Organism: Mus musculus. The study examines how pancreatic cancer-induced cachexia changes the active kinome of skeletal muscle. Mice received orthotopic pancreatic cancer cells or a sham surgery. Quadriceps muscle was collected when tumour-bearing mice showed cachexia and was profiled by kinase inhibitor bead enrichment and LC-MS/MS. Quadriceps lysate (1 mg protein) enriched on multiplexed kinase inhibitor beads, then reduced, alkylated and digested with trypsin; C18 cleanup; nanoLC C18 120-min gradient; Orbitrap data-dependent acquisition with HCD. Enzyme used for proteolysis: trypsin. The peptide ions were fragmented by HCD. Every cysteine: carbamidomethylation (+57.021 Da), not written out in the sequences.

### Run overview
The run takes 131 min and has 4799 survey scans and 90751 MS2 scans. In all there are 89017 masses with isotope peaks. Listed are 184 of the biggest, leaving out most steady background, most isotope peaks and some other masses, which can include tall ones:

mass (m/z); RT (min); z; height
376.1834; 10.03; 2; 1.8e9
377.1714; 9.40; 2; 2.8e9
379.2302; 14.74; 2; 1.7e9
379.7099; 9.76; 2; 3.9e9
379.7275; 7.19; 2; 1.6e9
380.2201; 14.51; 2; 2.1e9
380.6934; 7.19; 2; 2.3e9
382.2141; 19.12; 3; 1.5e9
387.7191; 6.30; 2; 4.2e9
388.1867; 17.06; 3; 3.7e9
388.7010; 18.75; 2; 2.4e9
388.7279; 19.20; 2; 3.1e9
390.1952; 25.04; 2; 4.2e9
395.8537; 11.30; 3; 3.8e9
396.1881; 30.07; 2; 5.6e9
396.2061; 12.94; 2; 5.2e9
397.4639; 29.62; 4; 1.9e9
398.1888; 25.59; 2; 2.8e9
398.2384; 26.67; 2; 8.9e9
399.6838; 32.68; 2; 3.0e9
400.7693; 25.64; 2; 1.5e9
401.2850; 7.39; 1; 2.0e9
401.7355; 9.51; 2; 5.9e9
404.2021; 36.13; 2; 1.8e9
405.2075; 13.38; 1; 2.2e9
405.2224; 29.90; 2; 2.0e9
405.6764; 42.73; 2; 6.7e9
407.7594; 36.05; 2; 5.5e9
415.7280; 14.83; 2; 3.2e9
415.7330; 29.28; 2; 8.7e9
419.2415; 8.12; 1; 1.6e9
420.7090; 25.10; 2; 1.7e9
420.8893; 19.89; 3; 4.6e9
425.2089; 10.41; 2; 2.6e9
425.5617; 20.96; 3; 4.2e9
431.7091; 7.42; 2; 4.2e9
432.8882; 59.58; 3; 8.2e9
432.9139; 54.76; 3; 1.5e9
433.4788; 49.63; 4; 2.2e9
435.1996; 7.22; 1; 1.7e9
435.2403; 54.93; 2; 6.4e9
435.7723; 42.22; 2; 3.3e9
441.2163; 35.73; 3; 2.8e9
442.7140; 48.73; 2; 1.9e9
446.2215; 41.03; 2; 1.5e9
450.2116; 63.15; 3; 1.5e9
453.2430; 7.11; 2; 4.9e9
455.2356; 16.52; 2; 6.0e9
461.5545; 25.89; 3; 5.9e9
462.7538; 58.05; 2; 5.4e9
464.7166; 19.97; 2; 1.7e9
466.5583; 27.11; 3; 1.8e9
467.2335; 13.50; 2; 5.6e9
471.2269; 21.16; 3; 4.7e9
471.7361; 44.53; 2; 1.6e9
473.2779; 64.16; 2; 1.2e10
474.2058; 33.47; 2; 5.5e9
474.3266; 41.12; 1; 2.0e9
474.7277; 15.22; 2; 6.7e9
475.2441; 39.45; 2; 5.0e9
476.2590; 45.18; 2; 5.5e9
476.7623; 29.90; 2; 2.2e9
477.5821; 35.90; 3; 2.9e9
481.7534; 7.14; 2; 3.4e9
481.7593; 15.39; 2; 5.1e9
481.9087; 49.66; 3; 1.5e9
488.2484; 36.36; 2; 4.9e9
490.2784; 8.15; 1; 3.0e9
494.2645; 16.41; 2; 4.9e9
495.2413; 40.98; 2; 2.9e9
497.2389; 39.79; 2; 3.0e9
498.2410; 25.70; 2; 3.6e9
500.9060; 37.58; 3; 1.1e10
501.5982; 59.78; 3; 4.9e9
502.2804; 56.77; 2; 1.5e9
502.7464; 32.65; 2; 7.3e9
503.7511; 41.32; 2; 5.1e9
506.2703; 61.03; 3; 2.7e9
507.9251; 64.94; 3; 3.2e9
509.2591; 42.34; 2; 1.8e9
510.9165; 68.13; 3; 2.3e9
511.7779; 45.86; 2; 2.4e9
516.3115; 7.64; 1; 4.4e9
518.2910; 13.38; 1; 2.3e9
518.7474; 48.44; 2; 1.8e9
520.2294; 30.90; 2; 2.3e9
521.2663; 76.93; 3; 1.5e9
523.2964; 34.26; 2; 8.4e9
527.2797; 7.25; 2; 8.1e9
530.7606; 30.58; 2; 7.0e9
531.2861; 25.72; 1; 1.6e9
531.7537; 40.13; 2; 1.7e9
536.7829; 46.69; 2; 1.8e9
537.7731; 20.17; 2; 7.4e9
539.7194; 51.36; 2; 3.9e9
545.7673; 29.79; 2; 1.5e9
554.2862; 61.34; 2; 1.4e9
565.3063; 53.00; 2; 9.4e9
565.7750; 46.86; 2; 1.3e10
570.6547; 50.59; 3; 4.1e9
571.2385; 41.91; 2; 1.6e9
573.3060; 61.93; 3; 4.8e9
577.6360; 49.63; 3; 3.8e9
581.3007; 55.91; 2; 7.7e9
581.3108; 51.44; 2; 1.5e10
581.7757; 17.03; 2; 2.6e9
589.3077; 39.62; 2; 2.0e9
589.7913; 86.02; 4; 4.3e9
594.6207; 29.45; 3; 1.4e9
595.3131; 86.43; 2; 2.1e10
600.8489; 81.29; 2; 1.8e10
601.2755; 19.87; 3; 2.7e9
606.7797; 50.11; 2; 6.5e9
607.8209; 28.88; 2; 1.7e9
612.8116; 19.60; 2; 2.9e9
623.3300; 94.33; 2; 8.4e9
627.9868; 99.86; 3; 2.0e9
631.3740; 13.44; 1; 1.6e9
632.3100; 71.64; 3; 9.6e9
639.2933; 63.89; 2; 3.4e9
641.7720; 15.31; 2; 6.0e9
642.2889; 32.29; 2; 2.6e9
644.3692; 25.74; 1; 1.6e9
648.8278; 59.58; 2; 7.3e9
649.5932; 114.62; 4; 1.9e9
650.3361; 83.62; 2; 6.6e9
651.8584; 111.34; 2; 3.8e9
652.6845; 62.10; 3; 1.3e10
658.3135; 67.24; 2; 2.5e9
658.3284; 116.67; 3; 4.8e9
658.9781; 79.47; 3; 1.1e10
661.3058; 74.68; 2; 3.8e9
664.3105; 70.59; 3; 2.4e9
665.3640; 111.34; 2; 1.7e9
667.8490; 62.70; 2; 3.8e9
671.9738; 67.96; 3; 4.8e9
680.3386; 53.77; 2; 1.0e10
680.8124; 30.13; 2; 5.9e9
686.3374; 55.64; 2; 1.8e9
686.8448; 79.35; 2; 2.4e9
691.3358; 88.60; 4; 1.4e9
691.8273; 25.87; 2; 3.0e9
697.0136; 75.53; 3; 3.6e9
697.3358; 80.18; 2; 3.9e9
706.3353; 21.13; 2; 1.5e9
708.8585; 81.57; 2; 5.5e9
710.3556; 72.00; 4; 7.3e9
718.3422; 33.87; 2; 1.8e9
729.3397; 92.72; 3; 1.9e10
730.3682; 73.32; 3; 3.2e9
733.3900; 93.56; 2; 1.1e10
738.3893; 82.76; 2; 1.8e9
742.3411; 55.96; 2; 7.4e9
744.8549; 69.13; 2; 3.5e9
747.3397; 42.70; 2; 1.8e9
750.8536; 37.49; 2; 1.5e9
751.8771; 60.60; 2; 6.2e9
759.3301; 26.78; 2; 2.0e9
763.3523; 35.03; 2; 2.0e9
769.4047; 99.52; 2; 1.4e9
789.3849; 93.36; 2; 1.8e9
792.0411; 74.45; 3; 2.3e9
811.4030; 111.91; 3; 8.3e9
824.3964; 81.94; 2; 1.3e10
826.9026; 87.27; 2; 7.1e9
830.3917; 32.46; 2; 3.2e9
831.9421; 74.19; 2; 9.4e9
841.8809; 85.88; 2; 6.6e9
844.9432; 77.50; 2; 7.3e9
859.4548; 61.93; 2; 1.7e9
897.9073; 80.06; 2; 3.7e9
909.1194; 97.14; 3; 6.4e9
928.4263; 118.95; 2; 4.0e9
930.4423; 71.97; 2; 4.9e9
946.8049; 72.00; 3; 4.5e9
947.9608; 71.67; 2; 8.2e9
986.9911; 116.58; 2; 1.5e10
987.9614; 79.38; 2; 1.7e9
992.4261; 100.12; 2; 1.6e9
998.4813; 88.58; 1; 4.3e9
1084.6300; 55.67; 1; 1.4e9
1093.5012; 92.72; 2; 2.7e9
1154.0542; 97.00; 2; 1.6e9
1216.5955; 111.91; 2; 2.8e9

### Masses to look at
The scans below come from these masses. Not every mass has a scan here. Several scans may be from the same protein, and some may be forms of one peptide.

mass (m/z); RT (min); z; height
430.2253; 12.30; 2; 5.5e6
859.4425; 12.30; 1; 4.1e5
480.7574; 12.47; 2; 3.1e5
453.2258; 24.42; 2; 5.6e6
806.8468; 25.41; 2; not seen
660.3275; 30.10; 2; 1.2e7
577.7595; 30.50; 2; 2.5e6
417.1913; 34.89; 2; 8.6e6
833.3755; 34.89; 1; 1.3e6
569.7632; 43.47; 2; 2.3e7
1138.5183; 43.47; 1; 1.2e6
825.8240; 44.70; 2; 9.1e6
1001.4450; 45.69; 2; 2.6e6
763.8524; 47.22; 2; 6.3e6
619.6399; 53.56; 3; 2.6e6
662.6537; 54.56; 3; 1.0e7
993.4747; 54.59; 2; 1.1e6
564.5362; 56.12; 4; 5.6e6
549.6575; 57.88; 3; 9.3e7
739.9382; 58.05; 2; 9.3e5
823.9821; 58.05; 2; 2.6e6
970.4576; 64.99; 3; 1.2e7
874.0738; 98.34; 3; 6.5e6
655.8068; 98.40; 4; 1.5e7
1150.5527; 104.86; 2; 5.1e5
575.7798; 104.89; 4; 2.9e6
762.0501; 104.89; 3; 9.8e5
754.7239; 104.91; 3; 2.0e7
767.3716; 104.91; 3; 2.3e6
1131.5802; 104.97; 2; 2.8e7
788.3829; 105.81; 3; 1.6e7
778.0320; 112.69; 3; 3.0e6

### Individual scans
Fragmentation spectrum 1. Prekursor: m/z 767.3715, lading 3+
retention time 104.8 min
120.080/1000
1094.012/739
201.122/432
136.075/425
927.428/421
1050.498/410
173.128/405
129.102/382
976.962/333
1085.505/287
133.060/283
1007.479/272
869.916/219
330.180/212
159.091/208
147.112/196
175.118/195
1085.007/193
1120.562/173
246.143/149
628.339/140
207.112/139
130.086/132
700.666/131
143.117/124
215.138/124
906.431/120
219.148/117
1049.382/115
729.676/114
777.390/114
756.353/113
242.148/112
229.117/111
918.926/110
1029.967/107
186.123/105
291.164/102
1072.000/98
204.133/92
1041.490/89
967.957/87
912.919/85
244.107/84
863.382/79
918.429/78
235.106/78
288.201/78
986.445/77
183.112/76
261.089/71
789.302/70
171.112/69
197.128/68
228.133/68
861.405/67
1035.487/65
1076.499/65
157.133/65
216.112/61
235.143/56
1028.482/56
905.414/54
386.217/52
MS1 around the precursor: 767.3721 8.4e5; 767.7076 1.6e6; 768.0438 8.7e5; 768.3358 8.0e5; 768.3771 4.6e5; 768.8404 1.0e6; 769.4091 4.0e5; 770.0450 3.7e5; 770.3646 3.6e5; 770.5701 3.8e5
Marked peaks: 120.080 immonium F; 129.102 y(1)-H2O; 130.086 y(1)-NH3; 143.117 int. LG-CO; 147.112 y(1); 171.112 int. LG; 173.128 a(2); 183.112 b(2)-H2O; 186.123 y(2)-H2O; 197.128 int. TL-H2O; 201.122 b(2); 204.133 y(2); 207.112 int. SF-CO; 215.138 int. TL; 228.133 int. NI; 235.106 int. SF; 242.148 int. LQ; 291.164 y(3); 330.180 b(3)-H2O; 700.666 y(20)^3; 729.676 y(21)^3; 756.353 y(15)^2; 861.405 y(17)-NH3^2; 869.916 y(17)^2; 918.429 y(18)-H2O^2; 918.926 y(18)-H2O^2+i; 927.428 y(18)^2; 967.957 y(19)-H2O^2; 976.962 y(19)^2; 1041.490 y(20)-H2O^2; 1050.498 y(20)^2; 1085.007 y(21)-H2O^2; 1085.505 y(21)-NH3^2; 1094.012 y(21)^2
Likeliest peptide: ISFVDNIATLQLGSPEASQSGK with a calcium ion in place of two protons (+37.947 Da); the site is not settled
Estimated confidence: about even

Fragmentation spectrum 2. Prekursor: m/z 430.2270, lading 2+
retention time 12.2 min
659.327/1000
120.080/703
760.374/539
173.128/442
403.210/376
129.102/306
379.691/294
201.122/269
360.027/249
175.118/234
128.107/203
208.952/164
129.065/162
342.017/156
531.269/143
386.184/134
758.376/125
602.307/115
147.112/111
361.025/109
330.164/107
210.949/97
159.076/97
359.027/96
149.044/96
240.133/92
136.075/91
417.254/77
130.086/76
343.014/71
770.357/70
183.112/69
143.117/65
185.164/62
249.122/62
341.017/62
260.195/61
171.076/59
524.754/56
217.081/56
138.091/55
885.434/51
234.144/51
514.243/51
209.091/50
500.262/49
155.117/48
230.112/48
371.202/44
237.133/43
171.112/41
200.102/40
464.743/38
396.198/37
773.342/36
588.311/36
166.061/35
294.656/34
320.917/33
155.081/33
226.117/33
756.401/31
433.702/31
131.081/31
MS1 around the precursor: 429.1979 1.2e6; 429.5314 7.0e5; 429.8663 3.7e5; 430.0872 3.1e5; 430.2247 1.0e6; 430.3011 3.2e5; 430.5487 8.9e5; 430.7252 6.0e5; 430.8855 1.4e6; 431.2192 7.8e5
Marked peaks: 129.065 int. GA; 131.081 int. TG-CO; 159.076 int. TG; 173.128 a(2); 175.118 y(1); 183.112 b(2)-H2O; 200.102 int. AQ; 201.122 b(2); 226.117 int. QP; 230.112 int. TGA; 240.133 b(3)-H2O; 330.164 y(6)^2; 386.184 y(3)-NH3; 403.210 y(3); 514.243 y(4)-NH3; 531.269 y(4); 602.307 y(5); 659.327 y(6); 760.374 y(7)
Likeliest peptide: VTGAQPMR
Estimated confidence: almost certain

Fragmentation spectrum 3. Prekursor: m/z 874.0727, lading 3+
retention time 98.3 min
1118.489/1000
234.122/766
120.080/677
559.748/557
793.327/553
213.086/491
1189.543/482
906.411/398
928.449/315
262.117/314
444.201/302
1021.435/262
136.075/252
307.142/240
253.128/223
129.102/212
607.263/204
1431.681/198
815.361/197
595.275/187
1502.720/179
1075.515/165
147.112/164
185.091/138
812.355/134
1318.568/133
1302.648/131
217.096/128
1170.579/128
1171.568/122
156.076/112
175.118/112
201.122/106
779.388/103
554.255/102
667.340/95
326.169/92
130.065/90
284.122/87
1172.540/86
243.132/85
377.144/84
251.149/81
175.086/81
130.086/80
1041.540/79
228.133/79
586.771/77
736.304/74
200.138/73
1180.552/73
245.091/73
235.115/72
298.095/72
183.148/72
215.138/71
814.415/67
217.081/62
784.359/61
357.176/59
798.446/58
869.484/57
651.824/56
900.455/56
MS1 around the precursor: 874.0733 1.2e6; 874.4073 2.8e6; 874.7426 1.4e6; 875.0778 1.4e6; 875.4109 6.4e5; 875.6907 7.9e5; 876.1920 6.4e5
Marked peaks: 120.080 immonium F; 129.102 y(1)-H2O; 130.086 y(1)-NH3; 136.075 immonium Y; 147.112 y(1); 185.091 int. PD-CO; 200.138 int. NL-CO; 201.122 int. SL; 213.086 int. PD; 215.138 int. LE-CO; 217.081 int. DT; 228.133 int. NL; 234.122 a(2); 243.132 int. LE; 245.091 b(2)-NH3; 251.149 int. LH; 262.117 b(2); 284.122 int. APD; 298.095 int. HC; 307.142 y(2); 326.169 int. PDI; 357.176 int. NLE; 377.144 b(3); 444.201 y(3); 559.748 y(9)^2; 586.771 b(10)-NH3^2; 607.263 y(4); 651.824 b(11)^2; 736.304 y(5); 793.327 y(6); 815.361 b(7); 900.455 a(8); 906.411 y(7); 928.449 b(8); 1021.435 y(8); 1075.515 b(9); 1118.489 y(9); 1172.540 b(10)-NH3; 1302.648 b(11); 1318.568 y(11); 1431.681 b(12); 1502.720 b(13)
Likeliest peptide: NFDTSLHIFNLEAPDIGEYHCK
Estimated confidence: almost certain

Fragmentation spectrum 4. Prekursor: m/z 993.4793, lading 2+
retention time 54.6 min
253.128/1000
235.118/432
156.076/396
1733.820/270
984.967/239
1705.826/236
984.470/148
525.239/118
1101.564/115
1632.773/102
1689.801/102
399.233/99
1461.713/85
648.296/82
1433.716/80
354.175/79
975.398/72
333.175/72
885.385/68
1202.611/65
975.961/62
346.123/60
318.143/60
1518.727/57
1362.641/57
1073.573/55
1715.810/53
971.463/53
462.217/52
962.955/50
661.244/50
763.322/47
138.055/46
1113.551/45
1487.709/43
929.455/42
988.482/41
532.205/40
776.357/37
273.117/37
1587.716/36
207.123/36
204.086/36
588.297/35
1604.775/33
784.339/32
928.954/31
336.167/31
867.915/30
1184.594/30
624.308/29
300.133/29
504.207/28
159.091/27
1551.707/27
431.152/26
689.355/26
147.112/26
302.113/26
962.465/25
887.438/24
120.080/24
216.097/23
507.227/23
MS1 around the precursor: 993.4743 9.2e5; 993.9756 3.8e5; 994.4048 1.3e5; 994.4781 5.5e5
Marked peaks: 156.076 y(1); 216.097 int. NT; 235.118 y(2)-H2O; 253.128 y(2); 273.117 int. GNT; 336.167 y(3)-H2O; 354.175 y(3); 399.233 b(3); 507.227 y(5)-H2O; 525.239 y(5); 624.308 y(6); 784.339 y(7); 885.385 y(8); 887.438 b(8); 928.954 y(17)^2; 929.455 y(17)^2+i; 971.463 b(9)-NH3; 984.470 prec-H2O^2; 984.967 prec-NH3^2; 988.482 b(9); 1073.573 a(10); 1101.564 b(10); 1184.594 b(11)-H2O; 1202.611 b(11); 1362.641 b(12); 1433.716 a(13); 1461.713 b(13); 1518.727 b(14); 1587.716 y(15); 1604.775 a(15); 1632.773 b(15); 1705.826 a(16); 1715.810 b(16)-H2O; 1733.820 b(16)
Likeliest peptide: EIRPGGNYTITCVGNTPH
Estimated confidence: almost certain

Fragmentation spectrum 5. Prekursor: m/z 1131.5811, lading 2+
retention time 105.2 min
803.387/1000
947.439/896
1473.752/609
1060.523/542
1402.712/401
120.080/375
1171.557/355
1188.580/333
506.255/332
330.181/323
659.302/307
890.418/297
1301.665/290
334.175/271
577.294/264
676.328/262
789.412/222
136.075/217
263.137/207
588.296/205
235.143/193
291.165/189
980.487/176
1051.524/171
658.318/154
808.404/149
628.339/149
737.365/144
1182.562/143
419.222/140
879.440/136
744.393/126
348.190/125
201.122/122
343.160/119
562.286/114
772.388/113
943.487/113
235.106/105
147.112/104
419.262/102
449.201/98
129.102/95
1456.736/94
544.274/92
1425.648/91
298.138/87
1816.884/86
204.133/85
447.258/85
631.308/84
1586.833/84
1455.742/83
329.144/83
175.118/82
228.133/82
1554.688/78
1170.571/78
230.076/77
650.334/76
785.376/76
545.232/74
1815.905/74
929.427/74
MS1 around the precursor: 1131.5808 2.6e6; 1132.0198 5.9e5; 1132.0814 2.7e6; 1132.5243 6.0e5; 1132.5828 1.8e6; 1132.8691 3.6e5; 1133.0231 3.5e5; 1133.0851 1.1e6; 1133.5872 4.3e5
Marked peaks: 120.080 immonium F; 129.102 y(1)-H2O; 147.112 y(1); 201.122 b(2); 204.133 y(2); 228.133 int. NI; 230.076 int. DN; 235.106 int. SF; 291.165 y(3); 298.138 int. PEA; 329.144 int. VDN; 330.181 b(3)-H2O; 334.175 int. SFV; 343.160 int. DNI; 348.190 b(3); 419.222 y(4); 419.262 a(4); 447.258 b(4); 449.201 int. SFVD; 506.255 y(5); 544.274 b(5)-H2O; 562.286 b(5); 577.294 y(6); 658.318 b(6)-H2O; 659.302 b(6)-NH3; 676.328 b(6); 772.388 b(7)-NH3; 785.376 y(8)-H2O; 789.412 b(7); 803.387 y(8); 890.418 y(9); 929.427 y(10)-H2O; 943.487 b(9)-H2O; 947.439 y(10); 1060.523 y(11); 1170.571 y(12)-H2O; 1171.557 y(12)-NH3; 1188.580 y(12); 1301.665 y(13); 1402.712 y(14); 1455.742 y(15)-H2O; 1456.736 y(15)-H2O+i; 1473.752 y(15); 1586.833 y(16); 1815.905 y(18)
Likeliest peptide: ISFVDNIATLQLGSPEASQSGK
Estimated confidence: almost certain

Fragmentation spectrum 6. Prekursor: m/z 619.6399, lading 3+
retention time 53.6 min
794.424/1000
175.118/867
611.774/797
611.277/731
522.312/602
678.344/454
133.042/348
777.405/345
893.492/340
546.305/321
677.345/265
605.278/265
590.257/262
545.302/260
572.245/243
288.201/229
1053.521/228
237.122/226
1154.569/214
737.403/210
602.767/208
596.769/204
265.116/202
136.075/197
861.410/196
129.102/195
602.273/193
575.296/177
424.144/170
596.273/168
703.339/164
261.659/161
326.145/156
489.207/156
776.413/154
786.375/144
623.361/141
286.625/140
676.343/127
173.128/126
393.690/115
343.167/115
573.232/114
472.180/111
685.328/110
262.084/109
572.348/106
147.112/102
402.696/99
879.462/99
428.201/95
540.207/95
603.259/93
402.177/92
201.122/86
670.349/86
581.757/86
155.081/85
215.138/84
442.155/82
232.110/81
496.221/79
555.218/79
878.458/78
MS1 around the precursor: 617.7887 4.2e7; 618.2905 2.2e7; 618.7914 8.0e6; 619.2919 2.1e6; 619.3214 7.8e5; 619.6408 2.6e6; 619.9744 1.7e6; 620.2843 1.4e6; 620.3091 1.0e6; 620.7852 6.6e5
Marked peaks: 133.042 immonium C(cam); 136.075 immonium Y; 155.081 b(2); 175.118 y(1); 215.138 int. TI; 237.122 int. YT-CO; 261.659 y(4)^2; 262.084 int. TC; 265.116 int. YT; 288.201 y(2); 326.145 b(4); 472.180 b(5)-NH3; 489.207 b(5); 522.312 y(4); 572.245 b(6)-H2O; 573.232 b(6)-NH3; 590.257 b(6); 623.361 y(5); 676.343 y(12)-NH3^2; 685.328 b(7)-H2O; 703.339 b(7); 737.403 y(6); 776.413 y(7)-H2O; 786.375 b(8)-H2O; 794.424 y(7); 893.492 y(8); 1053.521 y(9); 1154.569 y(10)
Likeliest peptide: PGGNYTITCVGNTPHLR
Estimated confidence: almost certain

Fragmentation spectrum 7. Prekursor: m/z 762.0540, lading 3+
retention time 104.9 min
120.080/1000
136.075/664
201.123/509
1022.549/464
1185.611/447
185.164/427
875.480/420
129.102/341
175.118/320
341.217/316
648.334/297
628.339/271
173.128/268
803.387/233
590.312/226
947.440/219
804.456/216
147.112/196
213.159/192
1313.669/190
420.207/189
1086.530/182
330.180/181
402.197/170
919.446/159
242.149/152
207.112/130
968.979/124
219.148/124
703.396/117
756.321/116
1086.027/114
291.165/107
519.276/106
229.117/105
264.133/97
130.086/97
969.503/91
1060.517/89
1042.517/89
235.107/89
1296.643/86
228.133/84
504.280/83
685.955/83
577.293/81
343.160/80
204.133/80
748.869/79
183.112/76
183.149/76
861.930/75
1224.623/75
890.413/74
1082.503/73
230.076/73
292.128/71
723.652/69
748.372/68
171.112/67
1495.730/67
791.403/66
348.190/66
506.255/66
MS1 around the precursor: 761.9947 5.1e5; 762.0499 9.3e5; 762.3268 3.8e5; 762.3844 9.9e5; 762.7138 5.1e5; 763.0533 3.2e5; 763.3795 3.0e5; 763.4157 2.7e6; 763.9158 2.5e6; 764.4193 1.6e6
Marked peaks: none
Likeliest peptide: unknown

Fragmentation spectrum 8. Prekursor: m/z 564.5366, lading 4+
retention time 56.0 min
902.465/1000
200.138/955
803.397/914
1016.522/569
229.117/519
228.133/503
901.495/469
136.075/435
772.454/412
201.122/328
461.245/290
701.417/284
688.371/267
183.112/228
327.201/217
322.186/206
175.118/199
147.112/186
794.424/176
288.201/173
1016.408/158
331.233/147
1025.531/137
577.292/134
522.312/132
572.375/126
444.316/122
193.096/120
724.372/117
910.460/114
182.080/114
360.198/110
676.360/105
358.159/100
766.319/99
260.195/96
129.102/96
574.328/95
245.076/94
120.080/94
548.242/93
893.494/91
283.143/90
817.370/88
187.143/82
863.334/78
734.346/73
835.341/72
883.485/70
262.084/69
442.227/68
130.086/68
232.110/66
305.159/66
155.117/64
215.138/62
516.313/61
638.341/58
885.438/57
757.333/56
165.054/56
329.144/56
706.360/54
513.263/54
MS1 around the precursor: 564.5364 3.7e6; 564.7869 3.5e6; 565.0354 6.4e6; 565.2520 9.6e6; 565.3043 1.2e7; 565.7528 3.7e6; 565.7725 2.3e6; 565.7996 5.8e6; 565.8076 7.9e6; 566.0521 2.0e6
Relative to scan 4, the neutral mass is about 269.17 Da heavier. Shifted by that mass: scan 4's y(2) to 522.312 (y(4) here), y(5) to 794.424 (y(7) here), y(6) to 893.494 (y(8) here).
Marked peaks: 136.075 immonium Y; 175.118 y(1); 215.138 a(2); 288.201 y(2); 360.198 y(6)-H2O^2; 522.312 y(4); 706.360 b(7)-H2O; 724.372 b(7); 794.424 y(7); 893.494 y(8)
Likeliest peptide: EIRPGGNYTITCVGNTPHLR
Estimated confidence: highly likely
Probably mixed in: LDEAEQLALK [z=2] - 147.112 y(1); 229.117 b(2); 260.195 y(2); 331.233 y(3); 358.159 b(3); 444.316 y(4); 572.375 y(5); 701.417 y(6); 772.454 y(7); 901.495 y(8); 1016.522 y(9)

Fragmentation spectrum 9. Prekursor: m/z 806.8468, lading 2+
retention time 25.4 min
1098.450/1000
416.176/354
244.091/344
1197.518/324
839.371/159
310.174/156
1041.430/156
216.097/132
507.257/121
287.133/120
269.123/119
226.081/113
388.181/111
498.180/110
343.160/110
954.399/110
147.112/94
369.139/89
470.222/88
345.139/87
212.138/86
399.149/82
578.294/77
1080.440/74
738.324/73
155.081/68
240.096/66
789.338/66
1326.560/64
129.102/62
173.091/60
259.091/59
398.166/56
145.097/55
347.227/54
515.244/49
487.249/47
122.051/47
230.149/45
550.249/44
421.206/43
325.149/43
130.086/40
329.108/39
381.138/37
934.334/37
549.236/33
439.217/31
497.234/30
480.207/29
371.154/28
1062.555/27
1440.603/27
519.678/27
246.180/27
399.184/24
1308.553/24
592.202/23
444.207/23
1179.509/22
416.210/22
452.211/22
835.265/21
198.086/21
Marked peaks: 129.102 y(1)-H2O; 130.086 y(1)-NH3; 145.097 a(2); 147.112 y(1); 155.081 b(2)-H2O; 173.091 b(2); 198.086 int. TN-H2O; 216.097 int. TN; 226.081 int. NE-H2O; 244.091 int. NE; 246.180 y(2); 269.123 b(3)-H2O; 287.133 b(3); 325.149 int. NEV-H2O; 343.160 int. NEV; 345.139 int. TNE; 347.227 y(3); 388.181 a(4); 398.166 b(4)-H2O; 399.149 b(4)-NH3; 416.176 b(4); 444.207 int. TNEV; 487.249 a(5); 497.234 b(5)-H2O; 507.257 y(4); 515.244 b(5); 578.294 y(5); 738.324 y(6); 839.371 y(7); 954.399 y(8); 1041.430 y(9); 1080.440 y(10)-H2O; 1098.450 y(10); 1179.509 y(11)-H2O; 1197.518 y(11); 1308.553 y(12)-H2O; 1326.560 y(12); 1440.603 y(13)
Likeliest peptide: ATNEVGSDTCACTVK
Estimated confidence: almost certain

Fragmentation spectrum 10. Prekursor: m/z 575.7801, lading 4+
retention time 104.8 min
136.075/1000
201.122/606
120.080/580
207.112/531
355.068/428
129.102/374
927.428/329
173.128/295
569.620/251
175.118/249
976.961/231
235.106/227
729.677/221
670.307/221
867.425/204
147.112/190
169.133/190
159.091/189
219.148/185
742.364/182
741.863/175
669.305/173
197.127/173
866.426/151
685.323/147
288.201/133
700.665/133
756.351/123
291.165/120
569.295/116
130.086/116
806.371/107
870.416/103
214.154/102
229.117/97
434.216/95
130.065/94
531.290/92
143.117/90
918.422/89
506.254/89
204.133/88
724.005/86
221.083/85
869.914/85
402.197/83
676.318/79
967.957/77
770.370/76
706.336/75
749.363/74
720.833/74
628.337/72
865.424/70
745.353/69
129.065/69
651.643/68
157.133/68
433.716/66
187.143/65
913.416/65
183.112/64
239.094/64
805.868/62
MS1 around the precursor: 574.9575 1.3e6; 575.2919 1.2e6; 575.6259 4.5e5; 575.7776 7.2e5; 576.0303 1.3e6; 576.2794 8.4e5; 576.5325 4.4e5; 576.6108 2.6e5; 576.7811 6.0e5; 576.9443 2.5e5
Relative to scan 5, the neutral mass is about 37.94 Da heavier. Shared peaks include scan 5's b(2), y(1), y(2), y(3) and y(5).
Marked peaks: 120.080 immonium F; 129.102 y(1)-H2O; 130.086 y(1)-NH3; 147.112 y(1); 173.128 a(2); 183.112 b(2)-H2O; 201.122 b(2); 204.133 y(2); 291.165 y(3); 402.197 y(4)-NH3; 506.254 y(5); 670.307 y(13)^2; 720.833 y(14)^2; 756.351 y(15)^2; 869.914 y(17)^2; 870.416 y(17)^2+i; 918.422 y(18)-H2O^2; 927.428 y(18)^2; 967.957 y(19)-H2O^2; 976.961 y(19)^2
Likeliest peptide: ISFVDNIATLQLGSPEASQSGK and a calcium ion in place of two protons (+37.947 Da), position not fixed by the fragments
Estimated confidence: highly likely

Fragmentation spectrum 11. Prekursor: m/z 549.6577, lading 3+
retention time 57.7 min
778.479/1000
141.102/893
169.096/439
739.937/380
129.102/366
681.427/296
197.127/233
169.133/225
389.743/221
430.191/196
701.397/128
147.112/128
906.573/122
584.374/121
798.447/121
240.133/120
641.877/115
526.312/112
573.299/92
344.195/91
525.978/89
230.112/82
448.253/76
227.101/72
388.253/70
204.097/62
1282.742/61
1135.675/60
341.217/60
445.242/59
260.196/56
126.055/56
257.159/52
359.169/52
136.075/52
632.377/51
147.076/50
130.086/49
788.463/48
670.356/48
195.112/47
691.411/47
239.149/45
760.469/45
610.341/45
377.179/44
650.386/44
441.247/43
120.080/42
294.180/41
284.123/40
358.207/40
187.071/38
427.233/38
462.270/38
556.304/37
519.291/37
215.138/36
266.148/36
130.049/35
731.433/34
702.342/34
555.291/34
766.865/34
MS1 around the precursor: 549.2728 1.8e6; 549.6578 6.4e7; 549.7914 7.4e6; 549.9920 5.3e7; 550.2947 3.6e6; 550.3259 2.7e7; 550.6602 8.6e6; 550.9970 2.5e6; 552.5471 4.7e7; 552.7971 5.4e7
Marked peaks: 120.080 immonium F; 129.102 y(1)-H2O; 130.086 y(1)-NH3; 141.102 a(2); 147.112 y(1); 169.096 b(2); 169.133 int. PV-CO; 195.112 int. PP; 197.127 int. PV; 230.112 int. TQ; 257.159 int. QK; 260.196 y(2); 266.148 b(3); 294.180 int. PPV; 341.217 y(7)^2; 344.195 int. PVF; 358.207 int. TQK; 359.169 int. FTQ-H2O; 377.179 int. FTQ; 388.253 y(4); 389.743 y(8)^2; 441.247 int. PPVF; 445.242 int. PVFT; 448.253 int. PPPVG; 519.291 int. PPPVGA; 525.978 y(15)^3; 526.312 y(15)^3+i; 573.299 int. PVFTQ; 584.374 y(6); 641.877 y(12)^2; 670.356 int. PPVFTQ; 681.427 y(7); 691.411 y(13)^2; 701.397 int. PVFTQK; 739.937 y(14)^2; 778.479 y(8); 788.463 y(15)^2; 906.573 y(9); 1135.675 y(11); 1282.742 y(12)
Likeliest peptide: APPVFTQKPPPVGALK
Estimated confidence: almost certain

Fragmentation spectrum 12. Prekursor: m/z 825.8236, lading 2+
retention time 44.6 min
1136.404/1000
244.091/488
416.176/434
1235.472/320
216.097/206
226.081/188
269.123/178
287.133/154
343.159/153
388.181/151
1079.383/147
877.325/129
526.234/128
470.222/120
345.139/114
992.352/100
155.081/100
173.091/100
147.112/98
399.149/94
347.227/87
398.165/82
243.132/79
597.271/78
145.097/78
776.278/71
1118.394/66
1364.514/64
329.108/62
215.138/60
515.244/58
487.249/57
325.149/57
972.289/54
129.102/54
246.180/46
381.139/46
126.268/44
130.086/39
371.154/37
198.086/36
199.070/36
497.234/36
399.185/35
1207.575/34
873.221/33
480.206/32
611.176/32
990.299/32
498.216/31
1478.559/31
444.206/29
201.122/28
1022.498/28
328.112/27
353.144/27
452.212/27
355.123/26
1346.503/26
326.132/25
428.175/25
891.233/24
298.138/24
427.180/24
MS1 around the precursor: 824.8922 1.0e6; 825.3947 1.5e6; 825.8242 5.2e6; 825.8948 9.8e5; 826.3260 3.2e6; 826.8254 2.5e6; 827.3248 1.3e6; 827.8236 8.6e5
Marked peaks: none
Likeliest peptide: no reliable match

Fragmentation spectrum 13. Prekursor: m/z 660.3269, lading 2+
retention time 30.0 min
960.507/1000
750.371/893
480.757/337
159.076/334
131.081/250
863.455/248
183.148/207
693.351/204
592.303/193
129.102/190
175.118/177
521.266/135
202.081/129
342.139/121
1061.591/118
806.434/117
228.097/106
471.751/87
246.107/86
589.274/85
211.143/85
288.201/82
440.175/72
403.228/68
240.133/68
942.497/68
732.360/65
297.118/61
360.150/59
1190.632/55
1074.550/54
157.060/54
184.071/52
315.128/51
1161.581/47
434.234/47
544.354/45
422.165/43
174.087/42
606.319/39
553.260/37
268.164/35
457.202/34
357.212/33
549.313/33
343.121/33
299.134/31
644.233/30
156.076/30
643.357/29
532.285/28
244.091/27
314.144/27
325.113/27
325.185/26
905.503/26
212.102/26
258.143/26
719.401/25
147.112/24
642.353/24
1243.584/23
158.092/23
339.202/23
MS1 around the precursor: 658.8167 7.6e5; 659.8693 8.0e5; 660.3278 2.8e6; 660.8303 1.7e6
Marked peaks: 131.081 a(2); 158.092 y(1)-NH3; 159.076 b(2); 174.087 int. SN-CO; 175.118 y(1); 183.148 int. PL-CO; 184.071 int. SN-H2O; 202.081 int. SN; 211.143 int. PL; 212.102 int. NP; 228.097 b(3)-H2O; 246.107 b(3); 268.164 int. PLG; 299.134 int. SNP; 325.185 int. NPL; 342.139 b(4)-H2O; 343.121 b(4)-NH3; 360.150 b(4); 434.234 y(4); 440.175 b(5)-NH3; 457.202 b(5); 471.751 y(10)-H2O^2; 480.757 y(10)^2; 521.266 y(5); 553.260 b(6)-NH3; 592.303 y(6); 693.351 y(7); 732.360 y(8)-H2O; 750.371 y(8); 863.455 y(9); 942.497 y(10)-H2O; 960.507 y(10); 1074.550 y(11); 1161.581 y(12)
Likeliest peptide: SASNPLGTASSTAR
Estimated confidence: almost certain

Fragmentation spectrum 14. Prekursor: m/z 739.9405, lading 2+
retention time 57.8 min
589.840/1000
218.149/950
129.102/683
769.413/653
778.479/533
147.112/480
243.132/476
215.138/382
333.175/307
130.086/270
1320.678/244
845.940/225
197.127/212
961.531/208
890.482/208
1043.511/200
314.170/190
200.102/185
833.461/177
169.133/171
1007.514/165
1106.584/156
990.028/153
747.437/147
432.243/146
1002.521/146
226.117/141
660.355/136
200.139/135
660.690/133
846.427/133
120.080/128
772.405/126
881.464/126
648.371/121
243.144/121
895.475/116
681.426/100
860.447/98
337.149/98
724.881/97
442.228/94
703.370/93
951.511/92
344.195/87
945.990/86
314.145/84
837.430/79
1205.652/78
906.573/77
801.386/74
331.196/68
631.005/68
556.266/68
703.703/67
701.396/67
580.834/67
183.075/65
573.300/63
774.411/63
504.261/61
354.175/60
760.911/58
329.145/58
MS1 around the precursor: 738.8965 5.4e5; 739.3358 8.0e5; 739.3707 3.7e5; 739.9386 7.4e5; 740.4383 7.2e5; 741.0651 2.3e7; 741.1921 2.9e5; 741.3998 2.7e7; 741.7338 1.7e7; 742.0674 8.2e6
Against scan 11, the neutral mass is about 168.08 Da lighter. The peaks in common include that scan's y(1), y(7), y(8) and y(9).
Marked peaks: 120.080 immonium F; 129.102 y(1)-H2O; 130.086 y(1)-NH3; 147.112 y(1); 169.133 a(2); 197.127 b(2); 344.195 b(3); 573.300 b(5); 681.426 y(7); 701.396 b(6); 778.479 y(8); 906.573 y(9)
Likeliest peptide: PVFTQKPPPVGALK
Estimated confidence: more likely than not

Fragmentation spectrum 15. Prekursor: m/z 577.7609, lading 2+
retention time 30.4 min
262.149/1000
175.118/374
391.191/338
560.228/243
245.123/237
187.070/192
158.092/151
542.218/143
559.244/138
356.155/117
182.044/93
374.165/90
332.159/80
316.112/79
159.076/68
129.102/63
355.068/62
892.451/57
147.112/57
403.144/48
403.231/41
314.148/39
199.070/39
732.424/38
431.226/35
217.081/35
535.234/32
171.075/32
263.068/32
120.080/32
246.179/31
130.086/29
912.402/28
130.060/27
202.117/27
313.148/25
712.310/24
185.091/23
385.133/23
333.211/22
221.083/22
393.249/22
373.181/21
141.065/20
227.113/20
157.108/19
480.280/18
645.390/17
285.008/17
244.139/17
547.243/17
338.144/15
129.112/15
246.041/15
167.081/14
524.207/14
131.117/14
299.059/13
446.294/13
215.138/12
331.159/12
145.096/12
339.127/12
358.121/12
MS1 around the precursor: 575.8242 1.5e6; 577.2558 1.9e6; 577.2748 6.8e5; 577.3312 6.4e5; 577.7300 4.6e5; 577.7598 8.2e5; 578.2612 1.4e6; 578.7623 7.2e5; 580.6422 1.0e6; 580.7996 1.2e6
Marked peaks: 129.102 y(1)-H2O; 130.086 y(1)-NH3; 147.112 y(1); 199.070 b(2)-CH4SO; 246.179 y(2); 263.068 b(2); 333.211 y(3); 446.294 y(4); 645.390 y(6); 732.424 y(7); 892.451 y(8)
Likeliest peptide: DM(ox)CSAQLSVK
Estimated confidence: highly likely

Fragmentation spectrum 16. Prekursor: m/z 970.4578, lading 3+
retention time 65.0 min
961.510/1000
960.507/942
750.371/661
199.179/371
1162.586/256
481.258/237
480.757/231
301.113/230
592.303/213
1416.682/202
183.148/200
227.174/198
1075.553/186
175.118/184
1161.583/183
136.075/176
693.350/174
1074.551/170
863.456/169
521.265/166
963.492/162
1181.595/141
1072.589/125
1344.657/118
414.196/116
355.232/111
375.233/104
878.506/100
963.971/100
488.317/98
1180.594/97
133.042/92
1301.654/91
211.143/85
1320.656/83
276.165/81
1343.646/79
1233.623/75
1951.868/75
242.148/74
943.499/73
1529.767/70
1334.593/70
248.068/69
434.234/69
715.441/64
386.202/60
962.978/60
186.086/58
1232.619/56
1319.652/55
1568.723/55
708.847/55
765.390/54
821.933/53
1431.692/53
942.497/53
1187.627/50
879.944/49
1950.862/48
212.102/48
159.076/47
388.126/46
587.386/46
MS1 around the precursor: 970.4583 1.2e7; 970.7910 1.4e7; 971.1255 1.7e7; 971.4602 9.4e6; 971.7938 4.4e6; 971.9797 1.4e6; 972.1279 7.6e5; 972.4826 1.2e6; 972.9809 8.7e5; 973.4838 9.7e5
Relative to scan 13, this peptide measures about 1589.71 Da heavier. Shared peaks include scan 13's y(6), y(7), y(8), y(9), y(10), y(10)^2, y(11) and y(12).
Marked peaks: 133.042 immonium C(cam); 136.075 immonium Y; 159.076 int. SA; 175.118 y(1); 183.148 int. PL-CO; 186.086 int. GQ; 199.179 a(2); 211.143 int. PL; 212.102 int. NP; 227.174 b(2); 242.148 int. LQ; 248.068 int. SC; 355.232 b(3); 434.234 y(4); 480.757 y(10)^2; 481.258 y(10)^2+i; 521.265 y(5); 592.303 y(6); 693.350 y(7); 750.371 y(8); 863.456 y(9); 942.497 y(10)-H2O; 960.507 y(10); 961.510 y(10)+i; 1074.551 y(11); 1075.553 y(11)+i; 1161.583 y(12); 1162.586 b(11)-H2O; 1180.594 b(11); 1181.595 b(11)+i; 1232.619 y(13); 1233.623 y(13)+i; 1319.652 y(14); 1320.656 y(14)+i; 1343.646 b(12); 1344.657 b(12)+i
Likeliest peptide: ILQTDLSHSGQYSCSASNPLGTASSTAR
Estimated confidence: almost certain

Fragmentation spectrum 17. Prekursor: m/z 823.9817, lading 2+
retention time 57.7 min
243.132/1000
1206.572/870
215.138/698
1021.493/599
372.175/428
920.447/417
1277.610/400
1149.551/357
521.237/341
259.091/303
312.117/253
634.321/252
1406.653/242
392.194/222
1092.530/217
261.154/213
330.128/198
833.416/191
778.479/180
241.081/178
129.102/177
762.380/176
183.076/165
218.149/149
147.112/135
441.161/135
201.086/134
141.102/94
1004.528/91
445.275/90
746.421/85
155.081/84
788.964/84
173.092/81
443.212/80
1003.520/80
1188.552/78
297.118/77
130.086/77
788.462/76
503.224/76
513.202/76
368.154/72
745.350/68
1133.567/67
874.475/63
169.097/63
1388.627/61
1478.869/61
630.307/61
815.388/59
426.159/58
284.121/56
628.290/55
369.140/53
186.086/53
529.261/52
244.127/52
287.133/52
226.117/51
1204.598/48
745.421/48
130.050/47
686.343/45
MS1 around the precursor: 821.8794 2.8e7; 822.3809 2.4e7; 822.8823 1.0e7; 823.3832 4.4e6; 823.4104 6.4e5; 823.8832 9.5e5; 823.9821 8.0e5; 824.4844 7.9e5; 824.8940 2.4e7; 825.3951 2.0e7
Same neutral mass as scan 11, at another charge and at about the same time. Recurring here: scan 11's b(2), y(1), y(8) and y(15)^2.
Marked peaks: 129.102 y(1)-H2O; 130.086 y(1)-NH3; 141.102 a(2); 147.112 y(1); 169.097 b(2); 445.275 y(9)-NH3^2; 778.479 y(8); 788.462 y(15)^2; 788.964 y(15)^2+i; 1478.869 y(14)
Likeliest peptide: APPVFTQKPPPVGALK
Estimated confidence: highly likely
Probably mixed in: LEEAGGATSAQIEMNK [z=2] - 243.132 b(2); 261.154 y(2); 372.175 b(3); 392.194 y(3); 443.212 b(4); 521.237 y(4); 628.290 b(7); 634.321 y(5); 762.380 y(6); 833.416 y(7); 920.447 y(8); 1021.493 y(9); 1092.530 y(10); 1149.551 y(11); 1206.572 y(12); 1277.610 y(13); 1388.627 b(14); 1406.653 y(14)

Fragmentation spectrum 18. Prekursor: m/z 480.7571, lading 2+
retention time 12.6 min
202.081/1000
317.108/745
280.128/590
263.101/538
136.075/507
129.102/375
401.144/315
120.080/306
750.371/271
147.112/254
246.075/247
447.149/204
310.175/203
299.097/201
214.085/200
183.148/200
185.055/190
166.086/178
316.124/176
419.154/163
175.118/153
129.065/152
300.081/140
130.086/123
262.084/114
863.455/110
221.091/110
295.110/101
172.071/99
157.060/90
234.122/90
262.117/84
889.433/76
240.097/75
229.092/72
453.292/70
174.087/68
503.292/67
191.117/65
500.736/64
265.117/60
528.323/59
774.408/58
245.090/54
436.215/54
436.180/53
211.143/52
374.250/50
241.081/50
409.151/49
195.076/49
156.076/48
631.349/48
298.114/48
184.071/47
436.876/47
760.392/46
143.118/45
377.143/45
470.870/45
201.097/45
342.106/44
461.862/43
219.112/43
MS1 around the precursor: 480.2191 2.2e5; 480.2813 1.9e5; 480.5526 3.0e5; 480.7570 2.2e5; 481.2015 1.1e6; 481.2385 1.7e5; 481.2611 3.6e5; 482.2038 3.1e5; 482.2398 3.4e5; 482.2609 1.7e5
Marked peaks: 175.118 y(1); 183.148 a(2); 211.143 b(2); 750.371 y(8); 863.455 y(9)
Likeliest peptide: PLGTASSTAR
Estimated confidence: about even

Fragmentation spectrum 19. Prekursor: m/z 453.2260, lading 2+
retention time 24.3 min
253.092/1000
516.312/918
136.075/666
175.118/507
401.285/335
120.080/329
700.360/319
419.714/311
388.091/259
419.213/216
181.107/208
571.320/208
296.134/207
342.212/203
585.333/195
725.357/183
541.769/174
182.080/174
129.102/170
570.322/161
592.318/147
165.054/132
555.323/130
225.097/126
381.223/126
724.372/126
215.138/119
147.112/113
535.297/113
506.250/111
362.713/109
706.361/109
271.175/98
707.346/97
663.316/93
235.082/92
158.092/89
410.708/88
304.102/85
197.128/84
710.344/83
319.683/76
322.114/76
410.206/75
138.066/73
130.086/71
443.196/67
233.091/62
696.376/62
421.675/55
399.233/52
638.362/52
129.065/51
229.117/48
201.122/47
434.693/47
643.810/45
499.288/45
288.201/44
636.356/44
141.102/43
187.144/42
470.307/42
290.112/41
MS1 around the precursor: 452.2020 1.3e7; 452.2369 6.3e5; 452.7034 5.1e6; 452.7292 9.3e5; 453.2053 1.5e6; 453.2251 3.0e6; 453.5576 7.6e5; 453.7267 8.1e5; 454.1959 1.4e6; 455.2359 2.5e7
Marked peaks: 136.075 immonium Y; 182.080 y(1); 215.138 a(2); 381.223 b(3)-H2O; 399.233 b(3); 535.297 b(5)-H2O; 592.318 b(6)-H2O; 663.316 y(6); 696.376 a(7); 706.361 b(7)-H2O; 707.346 b(7)-NH3; 724.372 b(7)
Likeliest peptide: EIRPGGNY
Estimated confidence: about even

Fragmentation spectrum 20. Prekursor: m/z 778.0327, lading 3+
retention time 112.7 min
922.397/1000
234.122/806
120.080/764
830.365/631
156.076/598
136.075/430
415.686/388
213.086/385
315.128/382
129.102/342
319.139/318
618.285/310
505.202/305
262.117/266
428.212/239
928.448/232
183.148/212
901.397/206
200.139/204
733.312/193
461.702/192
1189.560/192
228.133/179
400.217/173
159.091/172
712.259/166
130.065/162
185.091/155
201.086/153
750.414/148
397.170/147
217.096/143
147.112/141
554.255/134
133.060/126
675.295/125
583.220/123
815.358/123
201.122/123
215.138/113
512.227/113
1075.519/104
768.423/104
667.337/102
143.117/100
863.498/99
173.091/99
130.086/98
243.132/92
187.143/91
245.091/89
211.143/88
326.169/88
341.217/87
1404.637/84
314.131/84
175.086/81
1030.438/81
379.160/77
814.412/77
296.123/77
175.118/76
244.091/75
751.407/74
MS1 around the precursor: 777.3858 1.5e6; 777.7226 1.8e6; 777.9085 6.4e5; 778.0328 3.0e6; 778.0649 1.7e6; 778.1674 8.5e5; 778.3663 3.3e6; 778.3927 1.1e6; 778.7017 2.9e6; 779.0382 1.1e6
Relative to scan 3, the neutral mass is about 288.12 Da lighter. Shared peaks include that scan's b(2), b(7), b(8) and b(9). Shifted by that mass: scan 3's y(3) to 156.076 (y(1) here), y(4) to 319.139 (y(2) here), y(6) to 505.202 (y(4) here), y(7) to 618.285 (y(5) here), y(8) to 733.312 (y(6) here).
Marked peaks: 120.080 immonium F; 136.075 immonium Y; 156.076 y(1); 173.091 int. EA-CO; 185.091 int. PD-CO; 200.139 int. NL-CO; 201.086 int. EA; 201.122 int. SL; 213.086 int. PD; 215.138 int. LE-CO; 228.133 int. NL; 234.122 a(2); 243.132 int. LE; 245.091 b(2)-NH3; 262.117 b(2); 319.139 y(2); 326.169 int. PDI; 415.686 y(7)^2; 428.212 int. NLEA; 505.202 y(4); 618.285 y(5); 675.295 int. PDIGEY; 733.312 y(6); 815.358 b(7); 830.365 y(7); 901.397 y(8); 928.448 b(8); 1030.438 y(9); 1075.519 b(9); 1189.560 b(10); 1404.637 y(12)
Likeliest peptide: NFDTSLHIFNLEAPDIGEYH
Estimated confidence: almost certain

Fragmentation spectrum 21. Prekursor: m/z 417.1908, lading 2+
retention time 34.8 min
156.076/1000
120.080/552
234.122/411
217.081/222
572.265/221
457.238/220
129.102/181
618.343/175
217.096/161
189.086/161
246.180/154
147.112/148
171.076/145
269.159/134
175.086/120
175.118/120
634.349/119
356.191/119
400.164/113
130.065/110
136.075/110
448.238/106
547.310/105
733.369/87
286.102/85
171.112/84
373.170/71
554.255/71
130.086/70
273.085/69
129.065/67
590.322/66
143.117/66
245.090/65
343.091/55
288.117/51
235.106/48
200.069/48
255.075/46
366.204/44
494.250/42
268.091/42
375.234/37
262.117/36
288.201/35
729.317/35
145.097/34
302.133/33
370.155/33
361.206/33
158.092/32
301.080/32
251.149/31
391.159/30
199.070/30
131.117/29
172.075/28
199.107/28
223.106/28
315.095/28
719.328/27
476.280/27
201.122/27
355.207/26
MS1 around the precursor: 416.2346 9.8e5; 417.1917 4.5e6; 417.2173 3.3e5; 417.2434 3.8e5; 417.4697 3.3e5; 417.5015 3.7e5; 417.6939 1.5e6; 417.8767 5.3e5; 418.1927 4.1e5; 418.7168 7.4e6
Marked peaks: 120.080 immonium F; 156.076 y(1); 171.076 int. TS-H2O; 189.086 int. TS; 199.070 int. DT-H2O; 201.122 int. SL; 217.081 int. DT; 234.122 a(2); 245.090 b(2)-NH3; 251.149 y(2)-H2O; 262.117 b(2); 269.159 y(2); 356.191 y(3); 457.238 y(4); 554.255 y(5)-H2O; 572.265 y(5); 719.328 y(6)
Likeliest peptide: NFDTSLH
Estimated confidence: almost certain

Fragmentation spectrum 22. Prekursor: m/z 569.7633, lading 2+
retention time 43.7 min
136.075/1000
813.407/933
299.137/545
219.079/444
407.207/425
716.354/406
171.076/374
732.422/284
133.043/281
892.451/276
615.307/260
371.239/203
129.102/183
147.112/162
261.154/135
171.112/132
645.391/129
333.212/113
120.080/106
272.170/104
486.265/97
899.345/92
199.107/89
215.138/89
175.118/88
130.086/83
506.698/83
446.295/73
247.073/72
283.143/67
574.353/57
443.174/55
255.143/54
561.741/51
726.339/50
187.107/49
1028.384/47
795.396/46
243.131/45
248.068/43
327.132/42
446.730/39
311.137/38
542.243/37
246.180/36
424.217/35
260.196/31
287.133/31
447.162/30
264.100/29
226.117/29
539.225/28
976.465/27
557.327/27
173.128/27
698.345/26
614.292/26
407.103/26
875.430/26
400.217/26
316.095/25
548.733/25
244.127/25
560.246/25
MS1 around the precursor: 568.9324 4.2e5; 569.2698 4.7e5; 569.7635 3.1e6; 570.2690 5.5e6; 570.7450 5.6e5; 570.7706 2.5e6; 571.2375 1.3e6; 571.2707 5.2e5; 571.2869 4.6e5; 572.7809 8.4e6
Against scan 15, the neutral mass is about 16.00 Da lighter. Shared peaks include that scan's y(1), y(2), y(3), y(4), y(6), y(7) and y(8). Moved by the same mass: that scan's b(2) to 247.073.
Marked peaks: 129.102 y(1)-H2O; 130.086 y(1)-NH3; 133.043 immonium C(cam); 147.112 y(1); 219.079 a(2); 246.180 y(2); 247.073 b(2); 287.133 int. SAQ; 333.212 y(3); 400.217 int. SAQL; 407.103 b(3); 446.295 y(4); 446.730 y(8)^2; 447.162 int. CSAQ; 557.327 y(5)-NH3; 574.353 y(5); 645.391 y(6); 732.422 y(7); 875.430 y(8)-NH3; 892.451 y(8)
Likeliest peptide: DMCSAQLSVK
Estimated confidence: almost certain

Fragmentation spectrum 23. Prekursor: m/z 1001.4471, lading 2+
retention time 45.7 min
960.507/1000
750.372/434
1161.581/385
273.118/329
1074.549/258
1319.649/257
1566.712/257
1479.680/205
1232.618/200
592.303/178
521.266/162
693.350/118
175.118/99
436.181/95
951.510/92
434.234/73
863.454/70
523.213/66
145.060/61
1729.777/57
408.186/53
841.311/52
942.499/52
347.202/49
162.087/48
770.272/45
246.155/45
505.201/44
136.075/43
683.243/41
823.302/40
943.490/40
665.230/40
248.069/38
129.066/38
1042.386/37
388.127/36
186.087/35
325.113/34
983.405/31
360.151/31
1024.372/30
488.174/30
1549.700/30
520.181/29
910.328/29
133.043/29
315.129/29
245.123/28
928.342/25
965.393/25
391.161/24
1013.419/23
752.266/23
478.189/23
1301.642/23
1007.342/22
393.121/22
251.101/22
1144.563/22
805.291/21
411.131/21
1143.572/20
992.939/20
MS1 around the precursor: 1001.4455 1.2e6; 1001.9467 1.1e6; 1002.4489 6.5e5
Against scan 13, this peptide measures about 682.24 Da heavier. Shared peaks include that scan's y(5), y(6), y(7), y(8), y(9), y(10), y(11) and y(12). Shifted by that mass: scan 13's b(2) to 841.311 (b(8) here), b(3) to 928.342 (b(9) here), b(4) to 1042.386 (b(10) here).
Marked peaks: 133.043 immonium C(cam); 136.075 immonium Y; 145.060 b(2); 175.118 y(1); 186.087 int. GQ; 245.123 a(3); 246.155 y(2); 248.069 int. SC; 251.101 int. YS; 273.118 b(3); 347.202 y(3); 360.151 int. SASN; 393.121 int. YSC-H2O; 408.186 a(4); 411.131 int. YSC; 434.234 y(4); 436.181 b(4); 505.201 b(5)-H2O; 521.266 y(5); 523.213 b(5); 592.303 y(6); 665.230 b(6)-H2O; 683.243 b(6); 693.350 y(7); 750.372 y(8); 752.266 b(7)-H2O; 770.272 b(7); 823.302 b(8)-H2O; 841.311 b(8); 863.454 y(9); 910.328 b(9)-H2O; 928.342 b(9); 942.499 y(10)-H2O; 960.507 y(10); 992.939 prec-NH3^2; 1024.372 b(10)-H2O; 1042.386 b(10); 1074.549 y(11); 1143.572 y(12)-H2O; 1144.563 y(12)-NH3; 1161.581 y(12); 1232.618 y(13); 1301.642 y(14)-H2O; 1319.649 y(14); 1479.680 y(15); 1566.712 y(16); 1729.777 y(17)
Likeliest peptide: SGQYSCSASNPLGTASSTAR
Estimated confidence: almost certain

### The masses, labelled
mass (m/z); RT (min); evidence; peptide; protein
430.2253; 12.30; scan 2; VTGAQPMR; Ttn
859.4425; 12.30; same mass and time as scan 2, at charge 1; VTGAQPMR; Ttn
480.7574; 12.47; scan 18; PLGTASSTAR (only a guess); Ttn, if the peptide is right
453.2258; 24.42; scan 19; EIRPGGNY (only a guess); Ttn, if the peptide is right
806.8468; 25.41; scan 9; ATNEVGSDTCACTVK; Ttn
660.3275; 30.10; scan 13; SASNPLGTASSTAR; Ttn
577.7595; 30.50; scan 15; DM(ox)CSAQLSVK; Ttn
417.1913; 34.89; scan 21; NFDTSLH; Ttn
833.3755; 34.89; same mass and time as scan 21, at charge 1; NFDTSLH; Ttn
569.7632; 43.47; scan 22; DMCSAQLSVK; Ttn
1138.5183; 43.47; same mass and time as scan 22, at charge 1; DMCSAQLSVK; Ttn
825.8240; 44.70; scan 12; unknown; -
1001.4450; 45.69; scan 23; SGQYSCSASNPLGTASSTAR; Ttn
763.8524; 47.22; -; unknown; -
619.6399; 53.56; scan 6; PGGNYTITCVGNTPHLR; Ttn
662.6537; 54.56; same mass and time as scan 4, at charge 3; EIRPGGNYTITCVGNTPH; Ttn
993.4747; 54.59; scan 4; EIRPGGNYTITCVGNTPH; Ttn
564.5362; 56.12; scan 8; EIRPGGNYTITCVGNTPHLR; Ttn
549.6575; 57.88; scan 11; APPVFTQKPPPVGALK; Ttn
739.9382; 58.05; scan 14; PVFTQKPPPVGALK (uncertain); Ttn, if the peptide is right
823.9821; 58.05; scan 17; APPVFTQKPPPVGALK; Ttn
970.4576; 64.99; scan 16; ILQTDLSHSGQYSCSASNPLGTASSTAR; Ttn
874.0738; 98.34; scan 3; NFDTSLHIFNLEAPDIGEYHCK; Ttn
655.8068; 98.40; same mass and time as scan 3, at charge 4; NFDTSLHIFNLEAPDIGEYHCK; Ttn
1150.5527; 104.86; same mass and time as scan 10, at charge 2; ISFVDNIATLQLGSPEASQSGK + a calcium ion in place of two protons (+37.947 Da) (site open); Ttn
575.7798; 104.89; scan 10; ISFVDNIATLQLGSPEASQSGK + a calcium ion in place of two protons (+37.947 Da) (site open); Ttn
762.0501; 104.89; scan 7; unknown; -
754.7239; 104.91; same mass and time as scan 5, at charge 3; ISFVDNIATLQLGSPEASQSGK; Ttn
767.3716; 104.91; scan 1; ISFVDNIATLQLGSPEASQSGK + a calcium ion in place of two protons (+37.947 Da) (site open) (only a guess); Ttn, if the peptide is right
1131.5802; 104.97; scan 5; ISFVDNIATLQLGSPEASQSGK; Ttn
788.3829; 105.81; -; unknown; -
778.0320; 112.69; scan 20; NFDTSLHIFNLEAPDIGEYH; Ttn

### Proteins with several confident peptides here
- Scans 2, 3, 4, 5, 6, 8, 9, 10, 11, 13, 15, 16, 17, 20, 21, 22 and 23: 14 peptides of Titin (Ttn, A2ASS6). These scans cover residues 7122-7149, 7182-7189, 7198-7217, 7240-7249, 7344-7359, 7398-7434 and 7488-7509 of its 35213 residues. Scans 1, 14, 18 and 19 may belong here too.